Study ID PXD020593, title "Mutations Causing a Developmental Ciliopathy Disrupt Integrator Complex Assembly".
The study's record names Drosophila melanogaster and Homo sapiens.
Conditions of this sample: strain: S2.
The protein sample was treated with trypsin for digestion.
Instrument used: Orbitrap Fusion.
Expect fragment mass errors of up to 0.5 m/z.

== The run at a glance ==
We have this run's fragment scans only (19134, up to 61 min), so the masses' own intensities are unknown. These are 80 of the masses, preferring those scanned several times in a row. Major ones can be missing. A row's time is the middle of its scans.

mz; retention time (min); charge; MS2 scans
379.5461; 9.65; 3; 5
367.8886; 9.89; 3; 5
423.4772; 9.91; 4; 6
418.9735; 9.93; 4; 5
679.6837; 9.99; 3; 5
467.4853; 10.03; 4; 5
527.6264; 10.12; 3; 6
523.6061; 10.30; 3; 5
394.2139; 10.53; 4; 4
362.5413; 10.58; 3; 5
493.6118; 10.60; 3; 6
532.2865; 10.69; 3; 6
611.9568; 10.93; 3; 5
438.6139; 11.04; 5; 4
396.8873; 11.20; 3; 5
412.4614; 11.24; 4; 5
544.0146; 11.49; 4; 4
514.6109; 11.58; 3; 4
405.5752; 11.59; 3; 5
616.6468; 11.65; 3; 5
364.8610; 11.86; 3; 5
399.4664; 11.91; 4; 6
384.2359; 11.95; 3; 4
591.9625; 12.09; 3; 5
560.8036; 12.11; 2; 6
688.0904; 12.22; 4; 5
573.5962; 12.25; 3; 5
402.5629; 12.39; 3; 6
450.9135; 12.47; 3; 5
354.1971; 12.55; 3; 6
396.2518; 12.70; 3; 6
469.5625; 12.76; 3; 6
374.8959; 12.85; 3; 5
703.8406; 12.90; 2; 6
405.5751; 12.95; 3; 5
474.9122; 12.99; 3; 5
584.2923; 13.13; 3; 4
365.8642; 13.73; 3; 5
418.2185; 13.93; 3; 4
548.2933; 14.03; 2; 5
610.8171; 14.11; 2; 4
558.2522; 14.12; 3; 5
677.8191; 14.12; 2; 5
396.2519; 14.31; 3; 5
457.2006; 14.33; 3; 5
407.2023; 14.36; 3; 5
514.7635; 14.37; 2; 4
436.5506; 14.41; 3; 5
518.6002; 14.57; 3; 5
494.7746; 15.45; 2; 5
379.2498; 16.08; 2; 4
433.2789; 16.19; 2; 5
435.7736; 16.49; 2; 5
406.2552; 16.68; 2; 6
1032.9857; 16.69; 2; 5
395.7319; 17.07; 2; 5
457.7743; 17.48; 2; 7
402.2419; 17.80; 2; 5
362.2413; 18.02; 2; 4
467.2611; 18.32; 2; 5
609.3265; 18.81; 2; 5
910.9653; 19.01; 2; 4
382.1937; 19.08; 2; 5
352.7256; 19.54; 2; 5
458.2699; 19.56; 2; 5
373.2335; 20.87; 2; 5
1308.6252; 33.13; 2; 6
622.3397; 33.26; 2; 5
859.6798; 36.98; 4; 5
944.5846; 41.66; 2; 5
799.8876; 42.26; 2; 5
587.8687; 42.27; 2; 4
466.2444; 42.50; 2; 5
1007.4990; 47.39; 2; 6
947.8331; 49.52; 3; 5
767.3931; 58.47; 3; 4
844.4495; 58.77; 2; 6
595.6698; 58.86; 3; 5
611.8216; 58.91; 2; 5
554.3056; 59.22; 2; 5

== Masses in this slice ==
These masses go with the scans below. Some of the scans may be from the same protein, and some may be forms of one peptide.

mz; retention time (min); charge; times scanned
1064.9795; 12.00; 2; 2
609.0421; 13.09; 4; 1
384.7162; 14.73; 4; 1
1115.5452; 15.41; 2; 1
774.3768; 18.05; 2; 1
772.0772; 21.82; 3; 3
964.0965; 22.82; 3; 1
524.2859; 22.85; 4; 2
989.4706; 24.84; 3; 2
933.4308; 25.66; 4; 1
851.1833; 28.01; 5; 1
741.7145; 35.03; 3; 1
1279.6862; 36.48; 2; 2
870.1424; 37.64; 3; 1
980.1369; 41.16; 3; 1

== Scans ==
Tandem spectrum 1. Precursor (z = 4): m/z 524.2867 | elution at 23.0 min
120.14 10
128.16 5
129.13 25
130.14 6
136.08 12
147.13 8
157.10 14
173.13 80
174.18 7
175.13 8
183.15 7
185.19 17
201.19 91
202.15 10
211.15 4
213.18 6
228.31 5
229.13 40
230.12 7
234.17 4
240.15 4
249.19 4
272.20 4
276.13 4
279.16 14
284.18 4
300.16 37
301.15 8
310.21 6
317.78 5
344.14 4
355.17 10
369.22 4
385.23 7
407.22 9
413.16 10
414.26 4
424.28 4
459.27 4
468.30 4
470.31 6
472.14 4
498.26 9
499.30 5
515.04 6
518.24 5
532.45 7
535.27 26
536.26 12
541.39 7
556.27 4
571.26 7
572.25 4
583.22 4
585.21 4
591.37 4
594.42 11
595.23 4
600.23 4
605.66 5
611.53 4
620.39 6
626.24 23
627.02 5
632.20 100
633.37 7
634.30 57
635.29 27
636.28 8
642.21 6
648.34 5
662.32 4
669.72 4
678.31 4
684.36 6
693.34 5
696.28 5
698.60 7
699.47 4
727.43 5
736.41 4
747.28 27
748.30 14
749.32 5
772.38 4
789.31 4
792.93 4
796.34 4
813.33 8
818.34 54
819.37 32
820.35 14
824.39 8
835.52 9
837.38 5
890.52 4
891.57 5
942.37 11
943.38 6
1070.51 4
Candidate sequences:
1. SIIDRIPTQKEELFNYK, confident
From: BcDNA.LD23634 (BcDNA.LD23634, Q9V3Y5)
Identified fragments: y1 = 147.13; y2 = 310.21; y3 = 424.28; y4 = 571.26; y5 = 684.36; y6 = 813.33; y7 = 942.37; y8 = 1070.51; y14³⁺ = 594.42; y15³⁺ = 632.20; b2 = 201.19; b5 = 585.21; y1-H2O = 129.13; b2-H2O = 183.15; a2 = 173.13; y3-NH3 or y6²⁺ = 407.22; imm(F) = 120.14; imm(Y) = 136.08; y7+i = 943.38

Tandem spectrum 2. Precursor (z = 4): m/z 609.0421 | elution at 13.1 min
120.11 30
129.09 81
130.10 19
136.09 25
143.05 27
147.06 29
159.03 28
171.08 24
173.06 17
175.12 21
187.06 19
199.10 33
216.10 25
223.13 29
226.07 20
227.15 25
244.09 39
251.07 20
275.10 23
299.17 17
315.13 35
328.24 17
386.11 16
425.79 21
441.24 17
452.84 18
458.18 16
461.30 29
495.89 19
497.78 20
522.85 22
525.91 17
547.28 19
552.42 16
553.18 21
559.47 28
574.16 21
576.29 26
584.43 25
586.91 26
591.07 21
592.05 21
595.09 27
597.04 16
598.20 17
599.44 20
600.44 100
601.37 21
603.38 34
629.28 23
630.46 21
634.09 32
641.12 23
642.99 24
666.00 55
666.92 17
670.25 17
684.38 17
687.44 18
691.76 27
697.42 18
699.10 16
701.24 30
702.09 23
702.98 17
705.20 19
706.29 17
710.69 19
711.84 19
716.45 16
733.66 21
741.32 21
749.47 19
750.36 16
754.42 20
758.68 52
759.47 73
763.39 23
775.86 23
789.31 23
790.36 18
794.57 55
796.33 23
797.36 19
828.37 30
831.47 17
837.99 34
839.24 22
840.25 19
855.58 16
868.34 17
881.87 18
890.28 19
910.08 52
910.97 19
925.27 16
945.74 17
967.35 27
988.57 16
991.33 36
Candidate sequences:
1. NEAAASAGSSADAAAANIKKDEN[Deamidated]GAK, fairly confident
From: BcDNA.LD23634 (BcDNA.LD23634, Q9V3Y5)
Identified fragments: y1 = 147.06; y3 = 275.10; y6 = 634.09; y13²⁺ = 666.00; y15²⁺ = 758.68; y16²⁺ = 794.57; y17²⁺ = 837.99; y19²⁺ = 910.08; y20²⁺ = 945.74; b2 = 244.09; b3 = 315.13; b4 = 386.11; b13²⁺ = 552.42; y1-H2O = 129.09; b2-H2O = 226.07; b7-NH3 = 598.20; b9-H2O = 741.32; b10-H2O = 828.37; a2 = 216.10

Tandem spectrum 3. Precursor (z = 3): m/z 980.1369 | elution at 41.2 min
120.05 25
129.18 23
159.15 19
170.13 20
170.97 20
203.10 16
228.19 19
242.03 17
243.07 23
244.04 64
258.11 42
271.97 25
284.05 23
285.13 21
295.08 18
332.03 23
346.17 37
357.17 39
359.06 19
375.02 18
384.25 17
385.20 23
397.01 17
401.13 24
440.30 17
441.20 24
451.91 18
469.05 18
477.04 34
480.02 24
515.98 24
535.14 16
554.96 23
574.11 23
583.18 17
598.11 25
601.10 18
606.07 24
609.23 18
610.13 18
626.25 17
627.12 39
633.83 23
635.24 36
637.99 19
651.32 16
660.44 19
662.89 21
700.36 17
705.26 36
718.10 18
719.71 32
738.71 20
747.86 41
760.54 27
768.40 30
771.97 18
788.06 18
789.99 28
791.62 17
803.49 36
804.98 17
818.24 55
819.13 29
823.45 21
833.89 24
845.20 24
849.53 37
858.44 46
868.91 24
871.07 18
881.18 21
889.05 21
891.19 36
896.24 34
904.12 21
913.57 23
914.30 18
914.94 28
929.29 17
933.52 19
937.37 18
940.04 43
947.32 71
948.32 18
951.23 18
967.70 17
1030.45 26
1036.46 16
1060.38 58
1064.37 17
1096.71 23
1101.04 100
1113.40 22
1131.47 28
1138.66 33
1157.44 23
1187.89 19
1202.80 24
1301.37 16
Candidate sequences: no peptide assigned

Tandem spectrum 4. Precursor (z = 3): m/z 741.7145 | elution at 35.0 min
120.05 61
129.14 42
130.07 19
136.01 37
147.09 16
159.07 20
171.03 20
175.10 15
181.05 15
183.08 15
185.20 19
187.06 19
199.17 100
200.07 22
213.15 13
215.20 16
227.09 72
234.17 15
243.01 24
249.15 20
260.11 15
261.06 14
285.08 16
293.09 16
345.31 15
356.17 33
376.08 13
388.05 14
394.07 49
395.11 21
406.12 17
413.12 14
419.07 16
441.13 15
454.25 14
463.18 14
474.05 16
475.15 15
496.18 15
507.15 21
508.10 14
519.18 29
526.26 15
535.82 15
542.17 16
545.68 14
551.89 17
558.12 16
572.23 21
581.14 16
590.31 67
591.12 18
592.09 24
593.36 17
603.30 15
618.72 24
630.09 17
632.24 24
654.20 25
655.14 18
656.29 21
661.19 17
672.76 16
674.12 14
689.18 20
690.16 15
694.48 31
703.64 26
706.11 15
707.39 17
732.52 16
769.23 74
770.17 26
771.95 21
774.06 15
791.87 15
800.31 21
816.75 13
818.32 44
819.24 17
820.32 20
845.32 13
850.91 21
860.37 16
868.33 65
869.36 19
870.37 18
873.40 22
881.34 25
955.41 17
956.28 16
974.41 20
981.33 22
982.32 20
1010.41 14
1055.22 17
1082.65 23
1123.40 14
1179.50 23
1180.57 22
Candidate sequences:
1. IIEYIGEPEPTLVDFIC[Carbamidomethyl]SK, confident
From: BcDNA.LD23634 (BcDNA.LD23634, Q9V3Y5)
Identified fragments: y1 = 147.09; y2 = 234.17; y3 = 394.07; y4 = 507.15; y5 = 654.20; y6 = 769.23; y7 = 868.33; y8 = 981.33; y10 = 1179.50; y10²⁺ = 590.31; b2 = 227.09; b3 = 356.17; b4 = 519.18; b5 = 632.24; b7 = 818.32; y3-H2O = 376.08; y12-H2O²⁺ = 694.48; b7-H2O = 800.31; a2 = 199.17; imm(F) = 120.05; imm(Y) = 136.01; y6+i = 770.17; b7+i = 819.24; y7+i = 869.36

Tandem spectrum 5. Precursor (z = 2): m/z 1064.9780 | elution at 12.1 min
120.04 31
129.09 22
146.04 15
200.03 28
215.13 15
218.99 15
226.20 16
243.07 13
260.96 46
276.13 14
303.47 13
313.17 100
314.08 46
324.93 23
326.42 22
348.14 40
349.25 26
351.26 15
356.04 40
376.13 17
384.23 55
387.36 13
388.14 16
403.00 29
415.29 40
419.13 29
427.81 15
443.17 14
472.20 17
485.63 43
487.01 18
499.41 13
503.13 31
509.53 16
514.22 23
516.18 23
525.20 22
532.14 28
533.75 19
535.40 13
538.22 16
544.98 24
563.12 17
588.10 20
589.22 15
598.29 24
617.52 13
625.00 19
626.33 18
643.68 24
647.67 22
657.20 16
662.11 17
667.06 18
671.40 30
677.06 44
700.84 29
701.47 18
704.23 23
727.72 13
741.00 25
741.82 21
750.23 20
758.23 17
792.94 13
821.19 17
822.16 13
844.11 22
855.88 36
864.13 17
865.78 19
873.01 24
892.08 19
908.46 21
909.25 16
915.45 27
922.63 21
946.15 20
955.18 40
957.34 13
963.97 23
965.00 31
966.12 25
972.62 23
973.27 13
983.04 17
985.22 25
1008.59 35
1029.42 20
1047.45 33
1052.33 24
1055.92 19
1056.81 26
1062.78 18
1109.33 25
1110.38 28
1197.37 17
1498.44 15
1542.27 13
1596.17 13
Candidate sequences:
1. IAQAFGGGSSGSGSGSGSGSNASGGK, confident
From: BcDNA.LD23634 (BcDNA.LD23634, Q9V3Y5)
Identified fragments: y3 = 260.96; y4 = 348.14; y5 = 419.13; y8 = 677.06; y10 = 821.19; y11 = 908.46; y13 = 1052.33; y14 = 1109.33; y25²⁺ = 1008.59; b3 = 313.17; b4 = 384.23; b6 = 588.10; y1-H2O = 129.09; y3-H2O = 243.07; y6-NH3 = 516.18; b5-NH3 = 514.22; b11-H2O = 915.45; a5 = 503.13; prec-H2O²⁺ = 1055.92; imm(F) = 120.04

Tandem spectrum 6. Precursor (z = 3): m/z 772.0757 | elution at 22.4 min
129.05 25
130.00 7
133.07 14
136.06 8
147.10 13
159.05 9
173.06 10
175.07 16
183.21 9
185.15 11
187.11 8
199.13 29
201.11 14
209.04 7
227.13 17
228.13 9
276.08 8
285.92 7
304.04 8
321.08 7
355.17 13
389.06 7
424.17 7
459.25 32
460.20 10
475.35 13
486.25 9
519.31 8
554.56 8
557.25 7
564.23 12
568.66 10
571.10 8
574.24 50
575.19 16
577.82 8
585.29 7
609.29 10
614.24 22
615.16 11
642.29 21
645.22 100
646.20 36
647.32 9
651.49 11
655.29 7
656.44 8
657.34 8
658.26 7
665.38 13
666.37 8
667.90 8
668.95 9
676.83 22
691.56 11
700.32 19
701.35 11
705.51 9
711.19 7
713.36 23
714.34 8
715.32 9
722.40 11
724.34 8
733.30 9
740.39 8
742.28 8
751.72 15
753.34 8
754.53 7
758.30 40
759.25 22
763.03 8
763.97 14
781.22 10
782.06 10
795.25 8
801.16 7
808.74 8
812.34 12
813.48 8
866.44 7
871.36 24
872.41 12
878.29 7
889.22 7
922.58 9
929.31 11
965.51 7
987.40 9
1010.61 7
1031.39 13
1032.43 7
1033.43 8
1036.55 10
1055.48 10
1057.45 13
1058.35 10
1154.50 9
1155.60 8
Candidate sequences:
1. IIQSEKPTASVEC[Carbamidomethyl]LIAN[Deamidated]GVQR, fairly confident
2. IIQSEKPTASVEC[Carbamidomethyl]LIANGVQ[Deamidated]R, doubtful
From: Large proline-rich protein BAG6 (clone 2.45, B7Z0D3)
Identified fragments for the first candidate: y1 = 175.07; y4 = 459.25; y5 = 574.24; y6 = 645.22; y7 = 758.30; y9 = 1031.39; b2 = 227.13; b3 = 355.17; b10 = 1055.48; b11 = 1154.50; b11²⁺ = 577.82; b12²⁺ = 642.29; b13²⁺ = 722.40; y5-NH3 = 557.25; y7-H2O = 740.39; b2-H2O = 209.04; b4-H2O = 424.17; a2 = 199.13; y8 or b16²⁺ = 871.36; y4+i = 460.20; y5+i = 575.19; y6+i = 646.20; y7+i = 759.25; y9+i = 1032.43; b11+i = 1155.60

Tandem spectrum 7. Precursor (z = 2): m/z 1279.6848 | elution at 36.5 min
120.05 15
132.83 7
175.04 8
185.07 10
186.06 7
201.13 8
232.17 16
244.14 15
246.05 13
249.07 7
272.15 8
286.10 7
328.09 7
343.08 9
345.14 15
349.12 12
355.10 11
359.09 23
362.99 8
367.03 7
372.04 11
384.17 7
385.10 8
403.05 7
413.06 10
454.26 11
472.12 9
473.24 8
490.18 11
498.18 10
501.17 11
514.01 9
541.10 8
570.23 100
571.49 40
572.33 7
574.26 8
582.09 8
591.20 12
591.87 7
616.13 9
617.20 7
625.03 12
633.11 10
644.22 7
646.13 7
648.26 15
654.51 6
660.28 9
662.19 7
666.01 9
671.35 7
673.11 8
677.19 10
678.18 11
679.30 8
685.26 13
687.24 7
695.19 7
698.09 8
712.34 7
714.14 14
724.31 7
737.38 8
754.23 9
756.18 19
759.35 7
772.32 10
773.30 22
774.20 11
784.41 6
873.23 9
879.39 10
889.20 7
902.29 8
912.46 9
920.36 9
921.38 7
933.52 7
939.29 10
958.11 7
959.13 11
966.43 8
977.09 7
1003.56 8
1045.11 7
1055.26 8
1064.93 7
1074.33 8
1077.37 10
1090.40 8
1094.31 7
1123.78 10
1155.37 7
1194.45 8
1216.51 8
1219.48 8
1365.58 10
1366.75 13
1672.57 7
Candidate sequences:
1. TFLNDSLFVGVPINEQTIPGAIGR, confident
From: Large proline-rich protein BAG6 (clone 2.45, B7Z0D3)
Identified fragments: y1 = 175.04; y2 = 232.17; y3 = 345.14; y5 = 473.24; y6 = 570.23; y8 = 784.41; y9 = 912.46; y13 = 1365.58; b2 = 249.07; b5 = 591.20; b6 = 678.18; y3-NH3 = 328.09; b5-NH3 = 574.26; b6-H2O = 660.28; b7-H2O = 773.30; b8-H2O = 920.36; b10-NH3 = 1077.37; imm(F) = 120.05

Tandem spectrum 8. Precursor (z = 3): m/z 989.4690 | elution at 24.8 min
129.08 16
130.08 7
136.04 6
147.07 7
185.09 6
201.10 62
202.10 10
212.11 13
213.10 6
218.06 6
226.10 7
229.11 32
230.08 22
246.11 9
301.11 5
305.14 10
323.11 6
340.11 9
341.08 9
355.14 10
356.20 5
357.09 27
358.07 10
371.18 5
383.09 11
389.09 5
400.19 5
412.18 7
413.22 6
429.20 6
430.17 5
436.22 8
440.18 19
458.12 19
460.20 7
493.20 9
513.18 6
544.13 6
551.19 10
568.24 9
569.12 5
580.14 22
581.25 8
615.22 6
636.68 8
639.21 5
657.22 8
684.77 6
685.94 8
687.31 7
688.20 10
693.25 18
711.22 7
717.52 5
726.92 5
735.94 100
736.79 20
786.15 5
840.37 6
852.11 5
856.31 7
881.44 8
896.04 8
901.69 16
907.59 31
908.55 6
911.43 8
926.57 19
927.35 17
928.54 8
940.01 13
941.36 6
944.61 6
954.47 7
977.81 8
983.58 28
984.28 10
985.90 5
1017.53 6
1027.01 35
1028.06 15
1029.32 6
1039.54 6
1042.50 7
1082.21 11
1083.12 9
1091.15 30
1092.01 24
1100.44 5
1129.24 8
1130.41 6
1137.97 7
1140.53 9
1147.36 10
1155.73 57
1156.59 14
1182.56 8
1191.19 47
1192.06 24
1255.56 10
Candidate sequences:
1. DLQTQAEQSNRPQPPFSDAYISGMSAK, confident
From: Large proline-rich protein BAG6 (clone 2.45, B7Z0D3)
Identified fragments: y1 = 147.07; y2 = 218.06; y3 = 305.14; y4 = 436.22; y5 = 493.20; y6 = 580.14; y7 = 693.25; y8 = 856.31; y9 = 927.35; y10 = 1042.50; y13²⁺ = 687.31; y14²⁺ = 735.94; y17²⁺ = 926.57; y19²⁺ = 1027.01; y20²⁺ = 1091.15; y21²⁺ = 1155.73; y22²⁺ = 1191.19; y23²⁺ = 1255.56; b2 = 229.11; b3 = 357.09; b4 = 458.12; b6 = 657.22; y1-H2O = 129.08; b3-NH3 = 340.11; b4-H2O = 440.18; b5-H2O = 568.24; b9-NH3 = 984.28; a2 = 201.10; imm(Y) = 136.04; y6+i = 581.25; y9+i = 928.54

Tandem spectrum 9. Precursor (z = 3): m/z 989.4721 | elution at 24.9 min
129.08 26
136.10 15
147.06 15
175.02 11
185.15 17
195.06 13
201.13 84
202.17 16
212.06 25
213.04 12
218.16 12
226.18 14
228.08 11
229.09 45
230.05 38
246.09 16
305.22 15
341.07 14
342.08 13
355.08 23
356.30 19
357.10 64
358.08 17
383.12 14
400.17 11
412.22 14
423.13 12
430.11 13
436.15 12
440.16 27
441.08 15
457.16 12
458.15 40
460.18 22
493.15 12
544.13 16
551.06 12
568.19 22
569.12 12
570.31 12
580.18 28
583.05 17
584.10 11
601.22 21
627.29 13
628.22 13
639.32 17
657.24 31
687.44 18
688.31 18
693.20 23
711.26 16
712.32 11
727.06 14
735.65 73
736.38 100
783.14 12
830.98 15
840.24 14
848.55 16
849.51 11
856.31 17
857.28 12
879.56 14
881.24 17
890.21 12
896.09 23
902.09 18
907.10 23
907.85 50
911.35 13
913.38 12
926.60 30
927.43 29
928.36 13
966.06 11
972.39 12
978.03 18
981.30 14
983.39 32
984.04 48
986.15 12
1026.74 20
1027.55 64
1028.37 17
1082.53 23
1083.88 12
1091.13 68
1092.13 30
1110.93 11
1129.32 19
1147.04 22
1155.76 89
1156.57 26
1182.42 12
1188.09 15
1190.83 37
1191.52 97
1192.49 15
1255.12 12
Same precursor as scan 8 and at about the same time. Shared peaks include scan 8's y9, y13²⁺, y14²⁺, y17²⁺, y20²⁺, y21²⁺, y22²⁺ and y23²⁺.
Candidate sequences:
1. DLQTQAEQSNRPQPPFSDAYISGMSAK, confident
From: Large proline-rich protein BAG6 (clone 2.45, B7Z0D3)
Identified fragments: y1 = 147.06; y2 = 218.16; y3 = 305.22; y4 = 436.15; y5 = 493.15; y6 = 580.18; y7 = 693.20; y8 = 856.31; y9 = 927.43; y13²⁺ = 687.44; y14²⁺ = 735.65; y16²⁺ = 848.55; y17²⁺ = 926.60; y20²⁺ = 1091.13; y21²⁺ = 1155.76; y22²⁺ = 1191.52; y23²⁺ = 1255.12; b2 = 229.09; b3 = 357.10; b4 = 458.15; b6 = 657.24; y1-H2O = 129.08; b4-H2O = 440.16; b5-H2O = 568.19; a2 = 201.13; imm(Y) = 136.10; b3+i = 358.08; y8+i = 857.28; y9+i = 928.36

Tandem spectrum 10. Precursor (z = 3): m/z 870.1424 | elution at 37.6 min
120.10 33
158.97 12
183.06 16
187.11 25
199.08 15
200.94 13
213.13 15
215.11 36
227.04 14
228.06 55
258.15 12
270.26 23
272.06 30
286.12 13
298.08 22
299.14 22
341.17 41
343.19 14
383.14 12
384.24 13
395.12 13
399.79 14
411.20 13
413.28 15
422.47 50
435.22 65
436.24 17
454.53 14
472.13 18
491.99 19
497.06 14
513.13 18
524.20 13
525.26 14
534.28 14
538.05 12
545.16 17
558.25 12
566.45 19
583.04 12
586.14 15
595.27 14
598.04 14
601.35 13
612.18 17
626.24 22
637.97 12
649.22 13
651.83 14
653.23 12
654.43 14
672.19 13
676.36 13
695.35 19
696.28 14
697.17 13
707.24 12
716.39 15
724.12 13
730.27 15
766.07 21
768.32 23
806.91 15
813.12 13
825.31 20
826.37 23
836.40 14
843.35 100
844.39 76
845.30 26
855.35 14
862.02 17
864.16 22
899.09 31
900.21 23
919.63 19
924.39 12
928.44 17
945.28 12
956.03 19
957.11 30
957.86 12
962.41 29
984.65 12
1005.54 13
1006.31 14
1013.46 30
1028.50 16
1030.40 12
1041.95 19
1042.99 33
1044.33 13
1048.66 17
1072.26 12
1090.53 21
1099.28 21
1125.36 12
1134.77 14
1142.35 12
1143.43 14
Candidate sequences:
1. INLALSSLGNVISALAESSPHVPYR, confident
From: Kinesin-like protein Klp68D (Klp68D, P46867)
Identified fragments: y3 = 435.22; y4 = 534.28; y6 = 768.32; y7 = 855.35; y10 = 1142.35; y13²⁺ = 707.24; y17²⁺ = 899.09; y20²⁺ = 1042.99; y21²⁺ = 1099.28; y22²⁺ = 1134.77; b2 = 228.06; b3 = 341.17; b5 = 525.26; b6 = 612.18; y3+i = 436.24

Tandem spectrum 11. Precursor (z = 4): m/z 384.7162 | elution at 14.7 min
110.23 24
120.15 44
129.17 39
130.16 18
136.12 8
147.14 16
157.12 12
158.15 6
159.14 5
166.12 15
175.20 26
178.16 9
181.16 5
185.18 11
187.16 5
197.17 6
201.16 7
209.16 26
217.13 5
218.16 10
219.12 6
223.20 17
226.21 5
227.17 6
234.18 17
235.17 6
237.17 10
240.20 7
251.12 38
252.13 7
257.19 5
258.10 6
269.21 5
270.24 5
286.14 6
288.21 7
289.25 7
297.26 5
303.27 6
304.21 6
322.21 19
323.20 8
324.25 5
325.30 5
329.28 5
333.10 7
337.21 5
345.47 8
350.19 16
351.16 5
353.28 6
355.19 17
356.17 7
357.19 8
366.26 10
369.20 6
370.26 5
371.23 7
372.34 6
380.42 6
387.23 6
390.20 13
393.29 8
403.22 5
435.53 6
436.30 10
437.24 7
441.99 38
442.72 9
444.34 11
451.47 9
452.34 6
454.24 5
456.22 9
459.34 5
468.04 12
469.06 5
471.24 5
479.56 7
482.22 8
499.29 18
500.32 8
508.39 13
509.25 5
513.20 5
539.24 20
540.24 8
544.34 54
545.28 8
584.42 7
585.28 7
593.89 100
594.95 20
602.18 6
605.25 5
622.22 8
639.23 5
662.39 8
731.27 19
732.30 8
Candidate sequences:
1. VLHVAERPPFSQR, confident
From: Large proline-rich protein BAG6 (clone 2.45, B7Z0D3)
Identified fragments: y1 = 175.20; y2 = 303.27; y3 = 390.20; y6 = 731.27; y6²⁺ = 366.26; y7²⁺ = 444.34; y9²⁺ = 544.34; y10²⁺ = 593.89; y11²⁺ = 662.39; y11³⁺ = 441.99; b3 = 350.19; y1-H2O = 157.12; a2 = 185.18; a3 = 322.21; imm(H) = 110.23; imm(F) = 120.15; b3+i = 351.16; y6+i = 732.30

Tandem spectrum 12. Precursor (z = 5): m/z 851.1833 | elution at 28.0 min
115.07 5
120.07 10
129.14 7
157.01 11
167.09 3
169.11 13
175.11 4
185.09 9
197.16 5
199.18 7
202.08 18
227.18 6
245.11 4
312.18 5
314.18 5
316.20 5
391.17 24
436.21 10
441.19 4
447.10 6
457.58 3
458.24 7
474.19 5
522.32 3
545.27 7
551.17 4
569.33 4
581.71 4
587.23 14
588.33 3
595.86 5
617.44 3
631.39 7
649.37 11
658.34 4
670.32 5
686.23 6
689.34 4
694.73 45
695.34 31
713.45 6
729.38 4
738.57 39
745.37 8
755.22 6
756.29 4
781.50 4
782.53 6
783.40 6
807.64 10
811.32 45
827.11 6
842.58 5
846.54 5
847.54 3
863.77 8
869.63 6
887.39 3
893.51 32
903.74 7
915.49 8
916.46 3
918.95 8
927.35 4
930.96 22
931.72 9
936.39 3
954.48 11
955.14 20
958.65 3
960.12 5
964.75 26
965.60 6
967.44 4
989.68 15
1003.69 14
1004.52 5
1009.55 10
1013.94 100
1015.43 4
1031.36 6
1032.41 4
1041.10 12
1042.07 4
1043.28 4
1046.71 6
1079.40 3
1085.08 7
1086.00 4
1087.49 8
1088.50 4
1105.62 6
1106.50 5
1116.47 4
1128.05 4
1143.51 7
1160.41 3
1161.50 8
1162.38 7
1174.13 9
Candidate sequences:
1. SNPVDEKTEDEFAIAQMHEFLEEHKHEFEGFDSSSR, confident
From: BcDNA.LD23634 (BcDNA.LD23634, Q9V3Y5)
Identified fragments: y4 = 436.21; y5 = 551.17; y7 = 755.22; y9 = 1031.36; y11²⁺ = 649.37; y18²⁺ = 1105.62; y19²⁺ = 1174.13; y22³⁺ = 893.51; y23³⁺ = 930.96; y24³⁺ = 954.48; y25³⁺ = 1003.69; b2 = 202.08; b21³⁺ = 811.32; y1-H2O = 157.01; b2-NH3 = 185.09; a10 = 1087.49; imm(F) = 120.07; y9+i = 1032.41

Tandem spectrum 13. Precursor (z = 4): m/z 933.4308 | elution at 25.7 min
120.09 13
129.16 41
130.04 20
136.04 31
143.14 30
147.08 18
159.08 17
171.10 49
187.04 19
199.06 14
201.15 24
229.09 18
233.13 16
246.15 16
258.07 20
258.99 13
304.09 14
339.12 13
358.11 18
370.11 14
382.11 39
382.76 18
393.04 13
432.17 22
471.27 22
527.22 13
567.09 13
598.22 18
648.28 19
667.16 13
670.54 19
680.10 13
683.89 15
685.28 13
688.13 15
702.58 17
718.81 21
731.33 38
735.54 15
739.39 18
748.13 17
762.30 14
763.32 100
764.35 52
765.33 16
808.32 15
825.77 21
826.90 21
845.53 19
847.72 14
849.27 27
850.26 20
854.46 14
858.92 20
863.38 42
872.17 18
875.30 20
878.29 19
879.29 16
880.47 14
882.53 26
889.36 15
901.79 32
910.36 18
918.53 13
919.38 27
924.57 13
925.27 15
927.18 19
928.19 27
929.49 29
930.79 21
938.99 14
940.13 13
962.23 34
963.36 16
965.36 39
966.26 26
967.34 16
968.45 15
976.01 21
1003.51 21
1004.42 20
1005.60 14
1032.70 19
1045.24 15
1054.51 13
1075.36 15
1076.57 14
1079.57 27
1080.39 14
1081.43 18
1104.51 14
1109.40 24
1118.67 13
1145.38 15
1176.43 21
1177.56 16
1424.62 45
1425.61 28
Candidate sequences:
1. VASYATKEEEEEEETEIIKQDAENSDPAYWVK, confident
From: Chromodomain-helicase-DNA-binding protein Mi-2 homolog (Mi-2, O97159)
Identified fragments: y1 = 147.08; y2 = 246.15; y3 = 432.17; y6 = 763.32; y6²⁺ = 382.11; y7 = 878.29; y8 = 965.36; y9 = 1079.57; y15²⁺ = 882.53; y16²⁺ = 938.99; y17²⁺ = 1003.51; y19²⁺ = 1118.67; b2 = 171.10; b3 = 258.07; b12²⁺ = 683.89; b15²⁺ = 863.38; y2-NH3 = 229.09; y5-H2O = 648.28; a2 = 143.14; imm(Y) = 136.04; imm(W) = 159.08; y6+i = 764.35; y8+i = 966.26; y9+i = 1080.39

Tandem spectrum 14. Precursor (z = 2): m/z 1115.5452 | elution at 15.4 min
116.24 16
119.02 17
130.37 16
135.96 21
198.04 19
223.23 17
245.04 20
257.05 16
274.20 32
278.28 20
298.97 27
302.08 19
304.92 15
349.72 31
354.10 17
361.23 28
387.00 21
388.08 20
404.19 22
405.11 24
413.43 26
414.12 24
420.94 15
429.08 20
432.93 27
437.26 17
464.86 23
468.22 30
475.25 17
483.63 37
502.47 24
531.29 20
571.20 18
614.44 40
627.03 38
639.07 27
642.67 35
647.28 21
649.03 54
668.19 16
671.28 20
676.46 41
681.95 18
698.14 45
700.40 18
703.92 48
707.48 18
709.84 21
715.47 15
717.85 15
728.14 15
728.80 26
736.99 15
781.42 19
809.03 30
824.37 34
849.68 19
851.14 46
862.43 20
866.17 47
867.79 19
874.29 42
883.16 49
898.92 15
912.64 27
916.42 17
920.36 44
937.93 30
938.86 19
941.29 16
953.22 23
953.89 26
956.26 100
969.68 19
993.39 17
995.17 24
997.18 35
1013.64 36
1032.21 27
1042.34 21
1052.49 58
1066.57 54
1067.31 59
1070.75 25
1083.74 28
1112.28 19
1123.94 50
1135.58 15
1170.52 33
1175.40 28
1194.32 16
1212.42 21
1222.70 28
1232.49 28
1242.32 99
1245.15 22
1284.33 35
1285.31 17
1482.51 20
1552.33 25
Candidate sequences:
1. SATTSNSVTPATSAAPSPAPASEK, fairly confident
From: Chromodomain-helicase-DNA-binding protein Mi-2 homolog (Mi-2, O97159)
Identified fragments: y5 = 531.29; y9 = 883.16; y12 = 1112.28; y14 = 1284.33; y14²⁺ = 642.67; y16 = 1482.51; b7 = 649.03; y14+i = 1285.31

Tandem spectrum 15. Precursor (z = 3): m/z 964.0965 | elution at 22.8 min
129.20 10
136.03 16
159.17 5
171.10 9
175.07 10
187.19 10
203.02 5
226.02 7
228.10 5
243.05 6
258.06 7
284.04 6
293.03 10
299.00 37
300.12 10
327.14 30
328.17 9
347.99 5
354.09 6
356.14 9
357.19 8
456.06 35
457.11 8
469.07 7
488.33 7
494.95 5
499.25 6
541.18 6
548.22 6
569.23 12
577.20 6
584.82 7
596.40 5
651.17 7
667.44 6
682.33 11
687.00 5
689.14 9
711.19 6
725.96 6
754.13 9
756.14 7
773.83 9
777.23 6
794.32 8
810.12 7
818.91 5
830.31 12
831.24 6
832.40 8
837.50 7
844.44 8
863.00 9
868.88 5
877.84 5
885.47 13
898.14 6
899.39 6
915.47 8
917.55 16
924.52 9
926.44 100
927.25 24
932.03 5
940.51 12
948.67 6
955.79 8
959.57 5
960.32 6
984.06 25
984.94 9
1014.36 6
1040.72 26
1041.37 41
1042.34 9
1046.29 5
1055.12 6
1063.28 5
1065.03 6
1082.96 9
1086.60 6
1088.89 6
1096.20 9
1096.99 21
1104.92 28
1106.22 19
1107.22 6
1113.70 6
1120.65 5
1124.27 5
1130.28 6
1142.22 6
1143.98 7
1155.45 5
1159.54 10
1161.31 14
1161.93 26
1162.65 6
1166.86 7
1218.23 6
Candidate sequences:
1. YYEILQNDPTFEESDTDGRENAQR, confident
From: Large proline-rich protein BAG6 (clone 2.45, B7Z0D3)
Identified fragments: y1 = 175.07; y4 = 488.33; y7 = 830.31; y12²⁺ = 689.14; y13²⁺ = 754.13; y15²⁺ = 877.84; y16²⁺ = 926.44; y17²⁺ = 984.06; y18²⁺ = 1041.37; y19²⁺ = 1104.92; y20²⁺ = 1161.93; y21²⁺ = 1218.23; b2 = 327.14; b3 = 456.06; b4 = 569.23; b5 = 682.33; b7 = 924.52; y3-H2O = 356.14; y16-H2O²⁺ = 917.55; a2 = 299.00; imm(Y) = 136.03; b3+i = 457.11; y7+i = 831.24

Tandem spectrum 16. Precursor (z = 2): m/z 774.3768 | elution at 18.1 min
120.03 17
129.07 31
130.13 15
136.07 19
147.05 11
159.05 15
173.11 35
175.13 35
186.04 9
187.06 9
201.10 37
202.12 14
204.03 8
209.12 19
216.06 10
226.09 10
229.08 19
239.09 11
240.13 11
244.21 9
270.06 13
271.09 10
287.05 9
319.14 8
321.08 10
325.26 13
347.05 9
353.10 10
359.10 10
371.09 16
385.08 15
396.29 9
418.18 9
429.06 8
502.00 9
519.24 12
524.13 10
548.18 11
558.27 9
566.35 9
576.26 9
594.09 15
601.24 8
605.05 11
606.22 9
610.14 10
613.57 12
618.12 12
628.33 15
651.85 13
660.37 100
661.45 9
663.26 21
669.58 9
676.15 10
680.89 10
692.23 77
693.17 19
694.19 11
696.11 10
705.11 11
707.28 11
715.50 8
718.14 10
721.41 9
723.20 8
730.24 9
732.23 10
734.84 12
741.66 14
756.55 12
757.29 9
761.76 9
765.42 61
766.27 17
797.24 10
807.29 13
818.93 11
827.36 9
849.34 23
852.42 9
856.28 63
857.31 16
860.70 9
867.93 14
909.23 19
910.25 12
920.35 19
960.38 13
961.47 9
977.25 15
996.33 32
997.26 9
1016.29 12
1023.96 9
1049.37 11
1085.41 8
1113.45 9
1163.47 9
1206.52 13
Candidate sequences:
1. LDRNEIDSGLMER, confident
From: BcDNA.LD23634 (BcDNA.LD23634, Q9V3Y5)
Identified fragments: y1 = 175.13; y4 = 548.18; y6 = 692.23; y7 = 807.29; y8 = 920.35; y9 = 1049.37; y10 = 1163.47; y11²⁺ = 660.37; b2 = 229.08; b3 = 385.08; b5 = 628.33; b7 = 856.28; b10 = 1113.45; y2-NH3 = 287.05; b5-H2O = 610.14; a2 = 201.10; prec-H2O²⁺ = 765.42; y6+i = 693.17; b7+i = 857.31

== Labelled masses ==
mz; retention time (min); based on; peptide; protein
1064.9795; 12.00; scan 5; IAQAFGGGSSGSGSGSGSGSNASGGK; BcDNA.LD23634 (Q9V3Y5)
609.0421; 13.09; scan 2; NEAAASAGSSADAAAANIKKDEN[Deamidated]GAK; BcDNA.LD23634 (Q9V3Y5)
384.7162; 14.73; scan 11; VLHVAERPPFSQR; clone 2.45
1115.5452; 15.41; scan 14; SATTSNSVTPATSAAPSPAPASEK; Mi-2
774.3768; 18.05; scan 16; LDRNEIDSGLMER; BcDNA.LD23634 (Q9V3Y5)
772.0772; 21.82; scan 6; IIQSEKPTASVEC[Carbamidomethyl]LIAN[Deamidated]GVQR (site uncertain); clone 2.45
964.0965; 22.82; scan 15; YYEILQNDPTFEESDTDGRENAQR; clone 2.45
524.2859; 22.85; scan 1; SIIDRIPTQKEELFNYK; BcDNA.LD23634 (Q9V3Y5)
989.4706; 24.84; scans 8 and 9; DLQTQAEQSNRPQPPFSDAYISGMSAK; clone 2.45
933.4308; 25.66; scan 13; VASYATKEEEEEEETEIIKQDAENSDPAYWVK; Mi-2
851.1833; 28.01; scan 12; SNPVDEKTEDEFAIAQMHEFLEEHKHEFEGFDSSSR; BcDNA.LD23634 (Q9V3Y5)
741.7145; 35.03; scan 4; IIEYIGEPEPTLVDFIC[Carbamidomethyl]SK; BcDNA.LD23634 (Q9V3Y5)
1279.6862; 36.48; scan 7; TFLNDSLFVGVPINEQTIPGAIGR; clone 2.45
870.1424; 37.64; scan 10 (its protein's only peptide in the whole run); INLALSSLGNVISALAESSPHVPYR; Klp68D (rests on one peptide)
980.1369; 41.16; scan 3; unlabelled; -

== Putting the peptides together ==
- Scans 1, 2, 4, 5, 12 and 16: 6 peptides of BcDNA.LD23634 (BcDNA.LD23634, Q9V3Y5). These scans cover residues 150-185, 810-835, 858-883, 894-923 and 933-951 of its 998 residues.
- Scans 6, 7, 8, 9, 11 and 15: 5 peptides of Large proline-rich protein BAG6 (clone 2.45, B7Z0D3). These scans cover residues 67-79, 371-394, 988-1011, 1224-1250 and 1254-1274 of its 1346 residues.
- Scans 13 and 14: 2 peptides of Chromodomain-helicase-DNA-binding protein Mi-2 homolog (Mi-2, O97159). These scans cover residues 1272-1303 and 1547-1570 of its 1982 residues.